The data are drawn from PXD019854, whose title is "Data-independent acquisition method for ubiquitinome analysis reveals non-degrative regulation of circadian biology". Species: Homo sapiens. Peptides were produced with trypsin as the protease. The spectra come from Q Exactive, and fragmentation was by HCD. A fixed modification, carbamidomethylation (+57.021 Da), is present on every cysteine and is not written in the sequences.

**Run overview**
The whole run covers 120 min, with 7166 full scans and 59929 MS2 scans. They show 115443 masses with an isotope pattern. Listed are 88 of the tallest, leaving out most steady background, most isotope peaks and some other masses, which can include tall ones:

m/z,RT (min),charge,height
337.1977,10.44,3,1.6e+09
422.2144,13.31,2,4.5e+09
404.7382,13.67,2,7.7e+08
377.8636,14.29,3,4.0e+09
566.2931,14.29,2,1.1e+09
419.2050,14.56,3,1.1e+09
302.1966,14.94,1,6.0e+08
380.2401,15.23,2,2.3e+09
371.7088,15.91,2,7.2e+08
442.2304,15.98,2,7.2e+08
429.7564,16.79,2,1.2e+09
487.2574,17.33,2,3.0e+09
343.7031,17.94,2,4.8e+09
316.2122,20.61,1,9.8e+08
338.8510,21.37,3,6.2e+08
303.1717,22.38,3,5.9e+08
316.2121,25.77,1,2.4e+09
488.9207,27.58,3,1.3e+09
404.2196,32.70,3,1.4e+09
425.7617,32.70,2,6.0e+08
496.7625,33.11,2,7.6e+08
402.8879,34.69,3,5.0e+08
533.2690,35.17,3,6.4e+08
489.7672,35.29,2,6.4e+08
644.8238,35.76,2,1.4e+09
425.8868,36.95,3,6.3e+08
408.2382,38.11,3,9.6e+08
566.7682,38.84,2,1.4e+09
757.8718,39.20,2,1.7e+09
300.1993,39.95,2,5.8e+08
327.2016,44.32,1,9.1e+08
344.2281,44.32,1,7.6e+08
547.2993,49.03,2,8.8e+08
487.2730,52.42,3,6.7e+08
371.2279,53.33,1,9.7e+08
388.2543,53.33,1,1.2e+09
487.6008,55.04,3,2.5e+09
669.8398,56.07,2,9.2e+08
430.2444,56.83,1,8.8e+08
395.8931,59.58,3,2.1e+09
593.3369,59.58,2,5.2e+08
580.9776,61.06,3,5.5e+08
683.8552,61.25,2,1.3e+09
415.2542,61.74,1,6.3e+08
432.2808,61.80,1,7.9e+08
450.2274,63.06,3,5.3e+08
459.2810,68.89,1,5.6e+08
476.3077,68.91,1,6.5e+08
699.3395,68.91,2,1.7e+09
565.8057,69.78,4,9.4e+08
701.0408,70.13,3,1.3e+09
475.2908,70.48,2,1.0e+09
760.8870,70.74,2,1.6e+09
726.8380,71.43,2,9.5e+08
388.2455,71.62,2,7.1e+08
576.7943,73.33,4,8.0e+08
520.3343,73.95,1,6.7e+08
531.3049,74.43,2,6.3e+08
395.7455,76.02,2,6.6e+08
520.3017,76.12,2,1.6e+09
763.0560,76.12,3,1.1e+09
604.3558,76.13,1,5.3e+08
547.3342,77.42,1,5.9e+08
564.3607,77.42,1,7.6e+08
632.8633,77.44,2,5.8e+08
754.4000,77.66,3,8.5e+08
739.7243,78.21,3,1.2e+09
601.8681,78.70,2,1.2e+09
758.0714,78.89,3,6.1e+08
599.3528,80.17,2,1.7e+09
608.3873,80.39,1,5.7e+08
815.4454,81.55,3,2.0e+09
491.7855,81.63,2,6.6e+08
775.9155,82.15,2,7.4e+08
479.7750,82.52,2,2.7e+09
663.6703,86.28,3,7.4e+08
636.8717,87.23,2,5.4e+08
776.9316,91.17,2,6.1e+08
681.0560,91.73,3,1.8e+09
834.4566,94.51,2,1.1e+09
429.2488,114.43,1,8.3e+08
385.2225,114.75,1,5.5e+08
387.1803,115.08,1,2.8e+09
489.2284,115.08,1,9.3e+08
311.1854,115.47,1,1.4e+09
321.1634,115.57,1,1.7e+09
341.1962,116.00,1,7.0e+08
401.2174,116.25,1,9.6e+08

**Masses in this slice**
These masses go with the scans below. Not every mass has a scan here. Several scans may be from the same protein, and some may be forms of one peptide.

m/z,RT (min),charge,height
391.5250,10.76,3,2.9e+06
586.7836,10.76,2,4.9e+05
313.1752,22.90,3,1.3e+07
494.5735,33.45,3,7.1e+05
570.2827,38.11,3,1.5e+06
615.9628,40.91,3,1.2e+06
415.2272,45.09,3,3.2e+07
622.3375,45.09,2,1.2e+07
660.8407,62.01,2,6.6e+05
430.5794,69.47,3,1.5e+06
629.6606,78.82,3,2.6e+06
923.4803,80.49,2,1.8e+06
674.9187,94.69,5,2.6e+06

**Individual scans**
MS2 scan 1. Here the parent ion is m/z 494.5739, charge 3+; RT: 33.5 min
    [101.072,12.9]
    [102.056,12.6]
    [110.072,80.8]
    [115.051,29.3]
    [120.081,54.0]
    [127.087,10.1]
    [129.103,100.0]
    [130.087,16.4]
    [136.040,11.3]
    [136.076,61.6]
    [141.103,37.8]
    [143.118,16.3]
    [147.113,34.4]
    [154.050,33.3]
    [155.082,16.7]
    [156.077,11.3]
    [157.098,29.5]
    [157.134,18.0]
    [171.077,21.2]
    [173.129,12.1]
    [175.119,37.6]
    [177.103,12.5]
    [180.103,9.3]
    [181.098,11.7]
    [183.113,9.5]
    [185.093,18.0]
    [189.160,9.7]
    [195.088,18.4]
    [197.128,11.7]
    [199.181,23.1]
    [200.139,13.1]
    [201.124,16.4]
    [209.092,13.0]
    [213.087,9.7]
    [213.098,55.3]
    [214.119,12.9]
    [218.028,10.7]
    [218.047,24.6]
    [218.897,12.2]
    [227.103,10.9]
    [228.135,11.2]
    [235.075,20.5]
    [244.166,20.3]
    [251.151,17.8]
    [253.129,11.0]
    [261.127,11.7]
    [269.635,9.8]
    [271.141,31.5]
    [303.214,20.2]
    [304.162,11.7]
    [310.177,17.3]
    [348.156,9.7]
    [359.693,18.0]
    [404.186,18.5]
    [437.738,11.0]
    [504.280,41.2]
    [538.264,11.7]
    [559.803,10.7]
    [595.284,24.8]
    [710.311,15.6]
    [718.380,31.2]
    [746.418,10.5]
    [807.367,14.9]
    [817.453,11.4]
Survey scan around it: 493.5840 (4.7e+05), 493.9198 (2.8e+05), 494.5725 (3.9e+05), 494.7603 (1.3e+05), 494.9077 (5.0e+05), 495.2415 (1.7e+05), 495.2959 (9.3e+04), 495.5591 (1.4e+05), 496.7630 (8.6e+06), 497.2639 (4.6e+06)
Fragment matches: y(1)+ at 175.119; y(2)+ at 304.162; y(4)+ at 504.280; y(5)+ at 746.418; y(6)+ at 817.453; y(9)++ at 559.803; b(2)+ at 235.075; b(2)-CH4SO+ at 171.077; immonium E at 102.056; immonium F at 120.081
Peptide: SM(ox)EPGFAK(gg)TVER (confidence 90%)

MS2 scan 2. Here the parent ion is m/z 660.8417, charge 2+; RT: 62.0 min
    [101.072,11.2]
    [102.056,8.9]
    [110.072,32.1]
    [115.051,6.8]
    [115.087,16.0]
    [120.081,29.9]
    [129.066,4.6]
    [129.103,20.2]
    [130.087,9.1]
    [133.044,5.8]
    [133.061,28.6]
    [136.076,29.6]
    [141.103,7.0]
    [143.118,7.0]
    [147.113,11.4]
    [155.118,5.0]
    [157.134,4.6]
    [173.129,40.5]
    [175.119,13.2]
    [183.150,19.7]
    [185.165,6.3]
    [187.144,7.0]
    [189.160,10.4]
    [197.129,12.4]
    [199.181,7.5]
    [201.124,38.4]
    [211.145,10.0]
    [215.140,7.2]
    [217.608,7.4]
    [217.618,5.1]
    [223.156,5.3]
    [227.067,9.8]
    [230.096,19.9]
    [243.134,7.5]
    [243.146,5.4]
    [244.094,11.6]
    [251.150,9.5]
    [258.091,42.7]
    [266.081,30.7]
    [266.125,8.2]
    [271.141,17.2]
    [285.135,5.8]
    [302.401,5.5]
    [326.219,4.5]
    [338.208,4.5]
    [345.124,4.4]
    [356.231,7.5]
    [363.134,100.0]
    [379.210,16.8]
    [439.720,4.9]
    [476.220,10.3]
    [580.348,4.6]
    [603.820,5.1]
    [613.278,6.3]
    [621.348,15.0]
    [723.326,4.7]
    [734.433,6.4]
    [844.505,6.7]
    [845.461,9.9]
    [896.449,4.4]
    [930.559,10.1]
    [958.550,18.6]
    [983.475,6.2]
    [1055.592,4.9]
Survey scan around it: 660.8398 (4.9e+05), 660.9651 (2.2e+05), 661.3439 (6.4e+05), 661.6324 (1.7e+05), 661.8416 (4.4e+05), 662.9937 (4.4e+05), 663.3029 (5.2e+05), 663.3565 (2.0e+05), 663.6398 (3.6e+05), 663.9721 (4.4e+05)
Fragment matches: y(2)+ at 266.081; y(3)+ at 363.134; y(4)+ at 476.220; y(5)+ at 613.278; y(7)+ at 983.475; b(3)+ at 338.208; b(4)+ at 580.348; b(6)+ at 845.461; b(7)+ at 958.550; y(3)-H2O+ at 345.124; y(6)-H2O+ at 723.326; a(2)+ at 197.129; a(7)+ at 930.559; internal QHL at 379.210; internal LK(gg)QH at 621.348; immonium Q at 101.072; immonium H at 110.072; immonium C(cam) at 133.044
Peptide: (pyro)-QILK(gg)QHLPCS (confidence 99%)

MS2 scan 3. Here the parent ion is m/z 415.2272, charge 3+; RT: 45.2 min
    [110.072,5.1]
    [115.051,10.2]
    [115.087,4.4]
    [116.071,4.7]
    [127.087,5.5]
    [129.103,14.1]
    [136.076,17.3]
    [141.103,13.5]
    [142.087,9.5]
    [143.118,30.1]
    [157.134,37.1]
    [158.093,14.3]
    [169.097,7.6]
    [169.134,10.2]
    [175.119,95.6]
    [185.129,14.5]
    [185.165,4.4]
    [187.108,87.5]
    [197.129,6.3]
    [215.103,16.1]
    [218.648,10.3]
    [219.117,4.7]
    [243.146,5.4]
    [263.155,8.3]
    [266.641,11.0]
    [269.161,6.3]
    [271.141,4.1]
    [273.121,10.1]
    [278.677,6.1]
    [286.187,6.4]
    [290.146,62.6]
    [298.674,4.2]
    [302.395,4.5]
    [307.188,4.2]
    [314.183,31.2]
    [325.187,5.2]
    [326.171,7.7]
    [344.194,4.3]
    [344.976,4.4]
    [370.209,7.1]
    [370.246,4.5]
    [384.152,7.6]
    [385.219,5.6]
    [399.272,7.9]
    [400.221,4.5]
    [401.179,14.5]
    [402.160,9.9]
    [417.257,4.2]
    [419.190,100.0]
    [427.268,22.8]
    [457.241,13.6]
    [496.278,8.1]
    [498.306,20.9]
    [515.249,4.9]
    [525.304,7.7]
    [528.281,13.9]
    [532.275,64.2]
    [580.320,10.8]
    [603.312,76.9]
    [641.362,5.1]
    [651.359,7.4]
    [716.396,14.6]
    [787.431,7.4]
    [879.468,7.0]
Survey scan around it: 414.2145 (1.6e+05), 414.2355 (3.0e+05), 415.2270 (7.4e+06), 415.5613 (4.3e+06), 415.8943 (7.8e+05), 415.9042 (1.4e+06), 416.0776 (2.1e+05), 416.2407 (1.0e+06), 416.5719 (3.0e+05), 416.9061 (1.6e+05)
Fragment matches: y(1)+ at 175.119; y(2)+ at 290.146; y(3)+ at 419.190; y(4)+ at 532.275; y(4)++ at 266.641; y(5)+ at 603.312; y(6)+ at 716.396; y(7)+ at 787.431; b(2)+ at 215.103; b(3)+ at 457.241; b(4)+ at 528.281; b(5)+ at 641.362; y(1)-NH3+ at 158.093; y(2)-NH3+ at 273.121; y(3)-H2O+ at 401.179; y(3)-NH3+ at 402.160; y(4)-NH3+ at 515.249; y(7)-H2O++ at 385.219; a(2)+ at 187.108; internal AL-CO at 157.134; internal AL at 185.129; internal K(gg)A-CO at 286.187; internal K(gg)A at 314.183; internal K(gg)AL at 427.268; internal K(gg)ALA at 498.306
Peptide: DVK(gg)ALAIEDR (confidence 99%)

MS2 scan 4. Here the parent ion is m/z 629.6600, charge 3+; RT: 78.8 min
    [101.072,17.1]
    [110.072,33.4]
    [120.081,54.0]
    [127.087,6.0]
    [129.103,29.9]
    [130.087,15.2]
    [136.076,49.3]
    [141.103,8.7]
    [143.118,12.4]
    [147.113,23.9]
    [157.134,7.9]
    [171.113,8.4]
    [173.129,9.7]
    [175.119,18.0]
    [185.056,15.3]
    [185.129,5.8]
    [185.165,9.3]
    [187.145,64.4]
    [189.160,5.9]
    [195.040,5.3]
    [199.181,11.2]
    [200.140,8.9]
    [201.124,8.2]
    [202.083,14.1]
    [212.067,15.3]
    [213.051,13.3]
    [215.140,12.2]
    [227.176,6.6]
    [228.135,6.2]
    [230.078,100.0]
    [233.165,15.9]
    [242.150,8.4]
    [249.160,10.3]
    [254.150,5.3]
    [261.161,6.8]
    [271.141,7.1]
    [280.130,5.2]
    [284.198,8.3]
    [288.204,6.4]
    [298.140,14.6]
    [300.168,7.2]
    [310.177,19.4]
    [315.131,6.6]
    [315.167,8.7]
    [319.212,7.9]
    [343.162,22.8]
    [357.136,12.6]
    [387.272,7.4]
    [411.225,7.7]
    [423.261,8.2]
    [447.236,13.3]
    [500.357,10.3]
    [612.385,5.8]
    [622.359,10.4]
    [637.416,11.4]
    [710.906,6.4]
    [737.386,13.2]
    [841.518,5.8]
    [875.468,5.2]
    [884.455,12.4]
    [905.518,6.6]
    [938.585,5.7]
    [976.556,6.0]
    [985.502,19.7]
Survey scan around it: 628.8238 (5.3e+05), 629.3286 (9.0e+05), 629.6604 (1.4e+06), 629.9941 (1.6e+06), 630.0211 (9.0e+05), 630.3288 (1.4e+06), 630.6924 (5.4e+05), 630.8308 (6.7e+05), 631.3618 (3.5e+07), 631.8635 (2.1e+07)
Fragment matches: y(1)+ at 147.113; y(2)+ at 310.177; y(3)+ at 423.261; y(5)+ at 622.359; y(6)+ at 737.386; y(7)+ at 884.455; y(8)+ at 985.502; b(2)+ at 230.078; b(3)+ at 343.162; y(1)-H2O+ at 129.103; y(1)-NH3+ at 130.087; b(2)-H2O+ at 212.067; b(2)-NH3+ at 213.051; a(2)+ at 202.083; a(3)+ at 315.167; internal IL-CO at 199.181; internal NI-CO at 200.140; internal IL at 227.176; internal NI at 228.135; internal LF-CO at 233.165; internal QL at 242.150; internal LF at 261.161; internal GK(gg) at 300.168; internal DAQ at 315.131; internal FGK(gg) at 447.236; immonium Q at 101.072; immonium F at 120.081; immonium Y at 136.076
Peptide: DNILFGK(gg)TFDAQLYK (confidence 99%)

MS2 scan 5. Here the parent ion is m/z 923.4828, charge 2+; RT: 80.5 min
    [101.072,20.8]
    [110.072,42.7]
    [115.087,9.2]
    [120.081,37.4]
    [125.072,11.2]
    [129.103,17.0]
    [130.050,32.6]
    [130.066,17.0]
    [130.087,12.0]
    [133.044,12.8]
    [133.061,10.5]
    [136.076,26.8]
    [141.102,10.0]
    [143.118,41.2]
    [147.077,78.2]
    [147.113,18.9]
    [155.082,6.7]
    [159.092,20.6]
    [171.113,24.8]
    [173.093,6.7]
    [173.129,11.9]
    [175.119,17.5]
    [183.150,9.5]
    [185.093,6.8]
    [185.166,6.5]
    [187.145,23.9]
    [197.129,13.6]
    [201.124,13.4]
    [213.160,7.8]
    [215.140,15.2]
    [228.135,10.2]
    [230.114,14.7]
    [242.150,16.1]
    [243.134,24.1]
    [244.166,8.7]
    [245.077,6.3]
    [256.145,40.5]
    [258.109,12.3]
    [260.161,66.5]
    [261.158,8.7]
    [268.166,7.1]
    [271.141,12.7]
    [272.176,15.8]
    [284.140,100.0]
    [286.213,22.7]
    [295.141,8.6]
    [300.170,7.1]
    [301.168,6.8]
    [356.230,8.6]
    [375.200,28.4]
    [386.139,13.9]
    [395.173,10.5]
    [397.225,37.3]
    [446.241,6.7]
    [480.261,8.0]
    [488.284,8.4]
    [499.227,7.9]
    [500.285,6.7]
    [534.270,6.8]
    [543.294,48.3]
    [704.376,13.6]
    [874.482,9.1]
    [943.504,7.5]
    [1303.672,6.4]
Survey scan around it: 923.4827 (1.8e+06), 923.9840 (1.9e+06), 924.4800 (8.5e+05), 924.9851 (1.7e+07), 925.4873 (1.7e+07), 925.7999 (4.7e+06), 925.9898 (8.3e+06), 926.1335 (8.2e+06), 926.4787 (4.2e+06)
Fragment matches: y(1)+ at 147.077; y(2)+ at 260.161; y(3)+ at 446.241; y(4)+ at 543.294; b(2)+ at 171.113; b(4)+ at 500.285; b(6)+ at 704.376; b(8)+ at 874.482; b(12)+ at 1303.672; y(1)-NH3+ at 130.050; y(2)-H2O+ at 242.150; y(2)-NH3+ at 243.134; a(2)+ at 143.118; internal PWI at 397.225; internal SK(gg)GF at 534.270; immonium Q at 101.072; immonium F at 120.081; immonium W at 159.092
Peptide: GLSK(gg)GFGLATQEPWIQ (confidence 99%)

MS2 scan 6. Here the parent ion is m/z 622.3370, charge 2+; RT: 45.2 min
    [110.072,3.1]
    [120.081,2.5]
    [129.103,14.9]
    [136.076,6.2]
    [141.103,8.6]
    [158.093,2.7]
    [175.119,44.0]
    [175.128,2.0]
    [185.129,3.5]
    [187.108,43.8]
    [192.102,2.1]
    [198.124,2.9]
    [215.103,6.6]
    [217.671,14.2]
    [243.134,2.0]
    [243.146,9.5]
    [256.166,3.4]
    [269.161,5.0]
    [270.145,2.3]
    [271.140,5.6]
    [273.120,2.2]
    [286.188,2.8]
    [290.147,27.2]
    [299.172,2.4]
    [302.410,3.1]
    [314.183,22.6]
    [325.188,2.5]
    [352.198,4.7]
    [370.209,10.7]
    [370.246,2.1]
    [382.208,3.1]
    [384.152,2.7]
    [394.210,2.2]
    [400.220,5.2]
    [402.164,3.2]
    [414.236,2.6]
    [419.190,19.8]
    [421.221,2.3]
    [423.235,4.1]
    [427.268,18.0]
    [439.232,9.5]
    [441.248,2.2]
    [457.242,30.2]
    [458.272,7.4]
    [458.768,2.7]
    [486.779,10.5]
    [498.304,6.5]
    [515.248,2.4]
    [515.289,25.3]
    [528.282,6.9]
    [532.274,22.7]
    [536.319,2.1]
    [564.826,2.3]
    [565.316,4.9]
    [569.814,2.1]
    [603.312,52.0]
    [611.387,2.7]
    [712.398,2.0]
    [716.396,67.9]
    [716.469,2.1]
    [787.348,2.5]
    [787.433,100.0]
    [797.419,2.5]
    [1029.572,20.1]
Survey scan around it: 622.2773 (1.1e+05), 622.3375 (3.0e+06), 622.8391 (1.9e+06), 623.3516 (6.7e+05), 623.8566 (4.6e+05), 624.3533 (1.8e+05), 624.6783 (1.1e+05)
Same neutral mass as scan 3, in a different charge state and at about the same time. Recurring here: that scan's b(4)+, y(1)+, y(2)+, y(3)+, y(4)+, y(5)+, y(6)+ and y(7)+.
Fragment matches: y(1)+ at 175.119; y(2)+ at 290.147; y(3)+ at 419.190; y(4)+ at 532.274; y(5)+ at 603.312; y(6)+ at 716.396; y(7)+ at 787.433; y(8)+ at 1029.572; y(8)++ at 515.289; y(9)++ at 564.826; b(2)+ at 215.103; b(3)+ at 457.242; b(4)+ at 528.282; b(6)+ at 712.398; y(1)-NH3+ at 158.093; y(2)-NH3+ at 273.120; y(3)-NH3+ at 402.164; y(4)-NH3+ at 515.248; b(3)-H2O+ at 439.232; a(2)+ at 187.108; internal AL at 185.129; internal IE at 243.134; internal ALA at 256.166; internal K(gg)A-CO at 286.188; internal K(gg)A at 314.183; internal K(gg)AL at 427.268; internal K(gg)ALA at 498.304
Peptide: DVK(gg)ALAIEDR (confidence 99%)

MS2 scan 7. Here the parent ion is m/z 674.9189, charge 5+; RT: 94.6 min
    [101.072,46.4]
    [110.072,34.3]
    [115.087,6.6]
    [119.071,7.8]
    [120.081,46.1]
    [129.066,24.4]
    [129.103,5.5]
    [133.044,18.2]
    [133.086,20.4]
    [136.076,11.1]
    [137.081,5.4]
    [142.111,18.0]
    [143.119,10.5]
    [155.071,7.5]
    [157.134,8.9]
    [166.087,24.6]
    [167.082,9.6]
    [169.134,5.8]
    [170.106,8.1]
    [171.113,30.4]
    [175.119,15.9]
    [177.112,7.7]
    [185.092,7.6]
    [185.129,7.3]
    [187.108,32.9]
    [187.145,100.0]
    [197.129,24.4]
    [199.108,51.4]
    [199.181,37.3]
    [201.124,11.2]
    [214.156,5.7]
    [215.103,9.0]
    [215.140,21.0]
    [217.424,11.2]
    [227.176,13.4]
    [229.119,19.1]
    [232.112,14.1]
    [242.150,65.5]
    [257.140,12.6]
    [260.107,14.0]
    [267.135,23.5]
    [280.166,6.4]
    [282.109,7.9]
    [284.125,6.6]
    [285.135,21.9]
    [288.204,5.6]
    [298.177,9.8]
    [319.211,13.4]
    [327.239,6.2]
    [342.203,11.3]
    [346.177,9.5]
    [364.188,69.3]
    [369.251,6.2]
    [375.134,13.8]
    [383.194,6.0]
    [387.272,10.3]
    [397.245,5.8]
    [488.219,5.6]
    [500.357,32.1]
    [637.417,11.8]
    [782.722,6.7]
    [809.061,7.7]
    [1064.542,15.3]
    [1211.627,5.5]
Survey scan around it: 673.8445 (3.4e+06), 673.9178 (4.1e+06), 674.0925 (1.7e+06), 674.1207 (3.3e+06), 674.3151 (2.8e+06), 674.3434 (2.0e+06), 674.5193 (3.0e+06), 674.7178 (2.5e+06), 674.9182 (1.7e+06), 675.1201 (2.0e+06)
Fragment matches: no assignments
Peptide: no peptide assigned

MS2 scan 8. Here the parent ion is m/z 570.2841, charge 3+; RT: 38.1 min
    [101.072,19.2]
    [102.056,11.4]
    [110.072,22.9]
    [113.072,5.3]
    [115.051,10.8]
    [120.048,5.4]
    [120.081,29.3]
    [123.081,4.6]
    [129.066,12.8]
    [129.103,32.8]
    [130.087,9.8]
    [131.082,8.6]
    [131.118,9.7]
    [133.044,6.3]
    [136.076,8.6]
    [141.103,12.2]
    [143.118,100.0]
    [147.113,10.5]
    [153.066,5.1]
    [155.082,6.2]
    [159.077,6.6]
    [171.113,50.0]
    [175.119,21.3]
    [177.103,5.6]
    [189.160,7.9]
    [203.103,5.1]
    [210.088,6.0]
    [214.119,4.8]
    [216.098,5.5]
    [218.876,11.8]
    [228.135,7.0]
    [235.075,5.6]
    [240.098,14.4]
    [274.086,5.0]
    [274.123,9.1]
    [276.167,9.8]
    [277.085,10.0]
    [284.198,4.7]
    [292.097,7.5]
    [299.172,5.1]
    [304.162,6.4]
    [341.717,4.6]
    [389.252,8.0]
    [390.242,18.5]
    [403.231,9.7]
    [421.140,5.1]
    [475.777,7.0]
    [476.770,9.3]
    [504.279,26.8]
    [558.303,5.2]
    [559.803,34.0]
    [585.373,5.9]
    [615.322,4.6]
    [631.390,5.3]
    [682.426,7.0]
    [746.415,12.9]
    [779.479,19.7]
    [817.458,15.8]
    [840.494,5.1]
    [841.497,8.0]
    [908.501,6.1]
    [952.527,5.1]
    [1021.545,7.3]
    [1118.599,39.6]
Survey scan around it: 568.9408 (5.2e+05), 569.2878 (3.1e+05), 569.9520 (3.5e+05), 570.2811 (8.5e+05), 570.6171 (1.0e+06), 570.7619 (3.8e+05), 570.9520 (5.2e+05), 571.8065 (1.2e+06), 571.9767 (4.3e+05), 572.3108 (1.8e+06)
Compared with scan 1, the neutral mass is about 227.13 Da heavier. Shared peaks include scan 1's y(1)+, y(2)+, y(4)+, y(5)+, y(6)+ and y(9)++.
Fragment matches: y(1)+ at 175.119; y(2)+ at 304.162; y(3)+ at 403.231; y(4)+ at 504.279; y(5)+ at 746.415; y(6)+ at 817.458; y(8)+ at 1021.545; y(9)+ at 1118.599; y(9)++ at 559.803; b(2)+ at 171.113; b(3)+ at 228.135; y(10)-H2O++ at 615.322; a(2)+ at 143.118; internal AG-CO at 101.072; internal AG at 129.066; internal PG at 155.082; internal AGS at 216.098; internal SM(ox) at 235.075; internal GSM(ox)-H2O at 274.086; internal M(ox)E at 277.085; internal GSM(ox) at 292.097; internal GSM(ox)E at 421.140; immonium E at 102.056; immonium F at 120.081
Peptide: VAGSM(ox)EPGFAK(gg)TVER (confidence 99%)

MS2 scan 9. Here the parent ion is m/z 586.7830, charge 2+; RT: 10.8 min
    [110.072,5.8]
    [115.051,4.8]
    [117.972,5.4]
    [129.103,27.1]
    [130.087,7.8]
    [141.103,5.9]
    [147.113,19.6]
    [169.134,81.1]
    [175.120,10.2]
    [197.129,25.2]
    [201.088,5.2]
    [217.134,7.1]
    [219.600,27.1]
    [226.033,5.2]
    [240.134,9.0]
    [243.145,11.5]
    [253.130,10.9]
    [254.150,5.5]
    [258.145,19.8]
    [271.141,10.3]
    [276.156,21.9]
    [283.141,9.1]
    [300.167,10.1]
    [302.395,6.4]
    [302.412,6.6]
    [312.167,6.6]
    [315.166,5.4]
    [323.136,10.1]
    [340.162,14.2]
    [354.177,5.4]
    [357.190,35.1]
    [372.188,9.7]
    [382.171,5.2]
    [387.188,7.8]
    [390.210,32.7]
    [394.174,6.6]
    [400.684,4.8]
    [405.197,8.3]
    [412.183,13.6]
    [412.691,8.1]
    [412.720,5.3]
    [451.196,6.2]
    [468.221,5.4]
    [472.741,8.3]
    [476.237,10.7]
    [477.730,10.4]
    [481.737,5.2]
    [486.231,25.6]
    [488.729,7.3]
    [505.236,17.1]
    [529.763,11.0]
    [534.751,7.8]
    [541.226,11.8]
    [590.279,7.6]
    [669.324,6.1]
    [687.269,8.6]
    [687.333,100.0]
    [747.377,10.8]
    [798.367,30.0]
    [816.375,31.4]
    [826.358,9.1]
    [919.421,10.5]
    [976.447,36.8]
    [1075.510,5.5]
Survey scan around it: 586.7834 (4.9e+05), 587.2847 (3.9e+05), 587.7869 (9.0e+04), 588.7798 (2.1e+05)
Fragment matches: y(1)+ at 147.113; y(2)+ at 276.156; y(3)+ at 405.197; y(4)+ at 476.237; y(5)+ at 590.279; y(6)+ at 687.333; y(7)+ at 816.375; y(8)++ at 529.763; b(2)+ at 357.190; b(3)+ at 486.231; y(1)-H2O+ at 129.103; y(1)-NH3+ at 130.087; y(2)-H2O+ at 258.145; y(3)-H2O+ at 387.188; y(6)-H2O+ at 669.324; y(7)-H2O+ at 798.367; b(2)-NH3+ at 340.162; b(3)-H2O+ at 468.221; b(4)-H2O++ at 283.141; internal AE at 201.088; internal K(gg)E-H2O at 354.177; internal K(gg)E at 372.188; internal EPNA at 412.183; internal PNAEE at 541.226
Peptide: NK(gg)EPNAEEK (confidence 99%)

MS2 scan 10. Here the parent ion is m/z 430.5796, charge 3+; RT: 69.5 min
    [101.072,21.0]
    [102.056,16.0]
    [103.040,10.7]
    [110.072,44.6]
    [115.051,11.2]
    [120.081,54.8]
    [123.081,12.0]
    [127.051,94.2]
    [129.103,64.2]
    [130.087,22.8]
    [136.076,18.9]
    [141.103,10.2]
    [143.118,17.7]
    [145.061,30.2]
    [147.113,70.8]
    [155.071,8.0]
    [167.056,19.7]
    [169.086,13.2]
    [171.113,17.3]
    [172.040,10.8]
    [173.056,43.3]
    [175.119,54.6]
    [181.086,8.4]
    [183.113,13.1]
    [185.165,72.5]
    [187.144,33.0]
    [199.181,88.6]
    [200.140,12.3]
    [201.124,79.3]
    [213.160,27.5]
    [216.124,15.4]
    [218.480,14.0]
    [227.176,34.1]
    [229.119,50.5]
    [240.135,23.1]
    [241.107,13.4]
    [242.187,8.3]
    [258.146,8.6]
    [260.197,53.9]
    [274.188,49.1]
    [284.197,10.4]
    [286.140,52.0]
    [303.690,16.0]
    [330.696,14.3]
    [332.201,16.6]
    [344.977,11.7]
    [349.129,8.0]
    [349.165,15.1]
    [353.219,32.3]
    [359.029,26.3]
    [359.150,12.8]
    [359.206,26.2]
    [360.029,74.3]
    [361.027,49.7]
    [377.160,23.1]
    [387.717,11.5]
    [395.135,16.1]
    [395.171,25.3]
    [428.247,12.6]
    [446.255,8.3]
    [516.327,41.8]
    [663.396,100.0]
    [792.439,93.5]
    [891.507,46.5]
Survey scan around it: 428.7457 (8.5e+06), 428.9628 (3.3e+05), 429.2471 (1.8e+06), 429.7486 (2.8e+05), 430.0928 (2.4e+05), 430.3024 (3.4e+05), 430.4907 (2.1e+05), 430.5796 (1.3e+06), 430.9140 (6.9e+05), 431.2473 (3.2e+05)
Fragment matches: y(1)+ at 175.119; y(2)+ at 274.188; y(3)+ at 516.327; y(4)+ at 663.396; y(4)++ at 332.201; y(5)+ at 792.439; y(6)+ at 891.507; y(6)++ at 446.255; b(2)+ at 173.056; b(3)+ at 286.140; y(5)-H2O++ at 387.717; a(2)+ at 145.061; a(3)+ at 258.146; immonium E at 102.056; immonium F at 120.081
Peptide: GDLIVEFK(gg)VR (confidence 99%)

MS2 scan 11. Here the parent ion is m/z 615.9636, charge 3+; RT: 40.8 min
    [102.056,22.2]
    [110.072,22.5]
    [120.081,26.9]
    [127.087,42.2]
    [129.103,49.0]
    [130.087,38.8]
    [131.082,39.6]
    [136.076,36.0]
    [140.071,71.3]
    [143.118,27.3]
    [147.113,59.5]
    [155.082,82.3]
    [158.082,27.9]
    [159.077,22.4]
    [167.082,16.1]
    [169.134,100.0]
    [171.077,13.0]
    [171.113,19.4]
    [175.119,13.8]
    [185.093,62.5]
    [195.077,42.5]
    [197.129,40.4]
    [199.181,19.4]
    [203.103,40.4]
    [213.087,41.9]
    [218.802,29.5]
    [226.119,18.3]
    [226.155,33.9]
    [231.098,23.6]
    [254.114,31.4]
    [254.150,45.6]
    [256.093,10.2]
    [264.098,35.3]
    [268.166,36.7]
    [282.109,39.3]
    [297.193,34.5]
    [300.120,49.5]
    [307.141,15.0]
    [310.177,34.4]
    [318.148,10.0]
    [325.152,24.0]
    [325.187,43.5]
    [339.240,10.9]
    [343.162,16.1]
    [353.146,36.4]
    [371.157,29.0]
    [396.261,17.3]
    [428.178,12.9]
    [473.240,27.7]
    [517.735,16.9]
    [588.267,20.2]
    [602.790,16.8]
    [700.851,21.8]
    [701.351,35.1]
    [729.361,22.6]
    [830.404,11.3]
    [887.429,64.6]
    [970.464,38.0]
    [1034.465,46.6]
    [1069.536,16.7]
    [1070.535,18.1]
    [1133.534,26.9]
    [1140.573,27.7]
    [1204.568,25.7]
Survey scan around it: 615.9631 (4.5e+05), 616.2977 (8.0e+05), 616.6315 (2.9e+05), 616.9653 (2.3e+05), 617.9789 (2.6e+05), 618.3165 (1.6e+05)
Fragment matches: y(1)+ at 147.113; y(2)+ at 310.177; y(3)+ at 473.240; y(4)+ at 588.267; y(5)+ at 830.404; y(6)+ at 887.429; y(7)+ at 1034.465; y(7)++ at 517.735; y(8)+ at 1133.534; y(9)+ at 1204.568; y(9)++ at 602.790; y(11)++ at 700.851; y(12)++ at 729.361; b(2)+ at 231.098; y(1)-H2O+ at 129.103; y(1)-NH3+ at 130.087; y(7)-CH4SO+ at 970.464; y(8)-CH4SO+ at 1069.536; y(9)-CH4SO+ at 1140.573; b(2)-H2O+ at 213.087; b(3)-H2O+ at 300.120; b(4)-H2O+ at 371.157; b(5)-H2O+ at 428.178; a(1)+ at 102.056; a(2)+ at 203.103; internal AGP at 226.119; internal GPV at 254.150; internal PVA at 268.166; internal AVM(ox) at 318.148; internal AGPV at 325.187; immonium Y at 136.076; y(11)++ M+1 at 701.351; y(8)-CH4SO+ M+1 at 1070.535
Peptide: ETSAGPVAVM(ox)GK(gg)DYYK (confidence 99%)

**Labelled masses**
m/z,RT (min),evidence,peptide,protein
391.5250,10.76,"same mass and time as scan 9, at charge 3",NK(gg)EPNAEEK,DNAJB5 (or a close relative)
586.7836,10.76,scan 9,NK(gg)EPNAEEK,DNAJB5 (or a close relative)
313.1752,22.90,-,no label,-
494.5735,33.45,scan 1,SM(ox)EPGFAK(gg)TVER,KLHL11
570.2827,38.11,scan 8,VAGSM(ox)EPGFAK(gg)TVER,KLHL11
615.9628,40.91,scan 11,ETSAGPVAVM(ox)GK(gg)DYYK,DNAJB5 (or a close relative)
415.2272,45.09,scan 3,DVK(gg)ALAIEDR,KLHL11
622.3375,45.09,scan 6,DVK(gg)ALAIEDR,KLHL11
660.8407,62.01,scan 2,(pyro)-QILK(gg)QHLPCS,DNAJB5 (or a close relative)
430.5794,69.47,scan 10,GDLIVEFK(gg)VR,DNAJB5 (or a close relative)
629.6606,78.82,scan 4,DNILFGK(gg)TFDAQLYK,ABCC10
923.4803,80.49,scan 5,GLSK(gg)GFGLATQEPWIQ,ABCC10
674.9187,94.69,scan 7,no label,-

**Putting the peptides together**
- Scans 1, 3, 6 and 8: 3 peptides of Kelch-like protein 11 (KLHL11, Q9NVR0). These scans cover residues 411-425 and 493-502 of its 708 residues.
- Scans 2, 9, 10 and 11: 4 peptides of Isoform 2 of DnaJ homolog subfamily B member 5 (DNAJB5, O75953-4). These scans cover residues 64-79, 108-116, 391-400 and 411-420 of its 420 residues. Each could also come from a close relative.
- Scans 4 and 5: 2 peptides of ATP-binding cassette sub-family C member 10 (ABCC10, Q5T3U5). These scans cover residues 661-676 and 682-696 of its 1492 residues.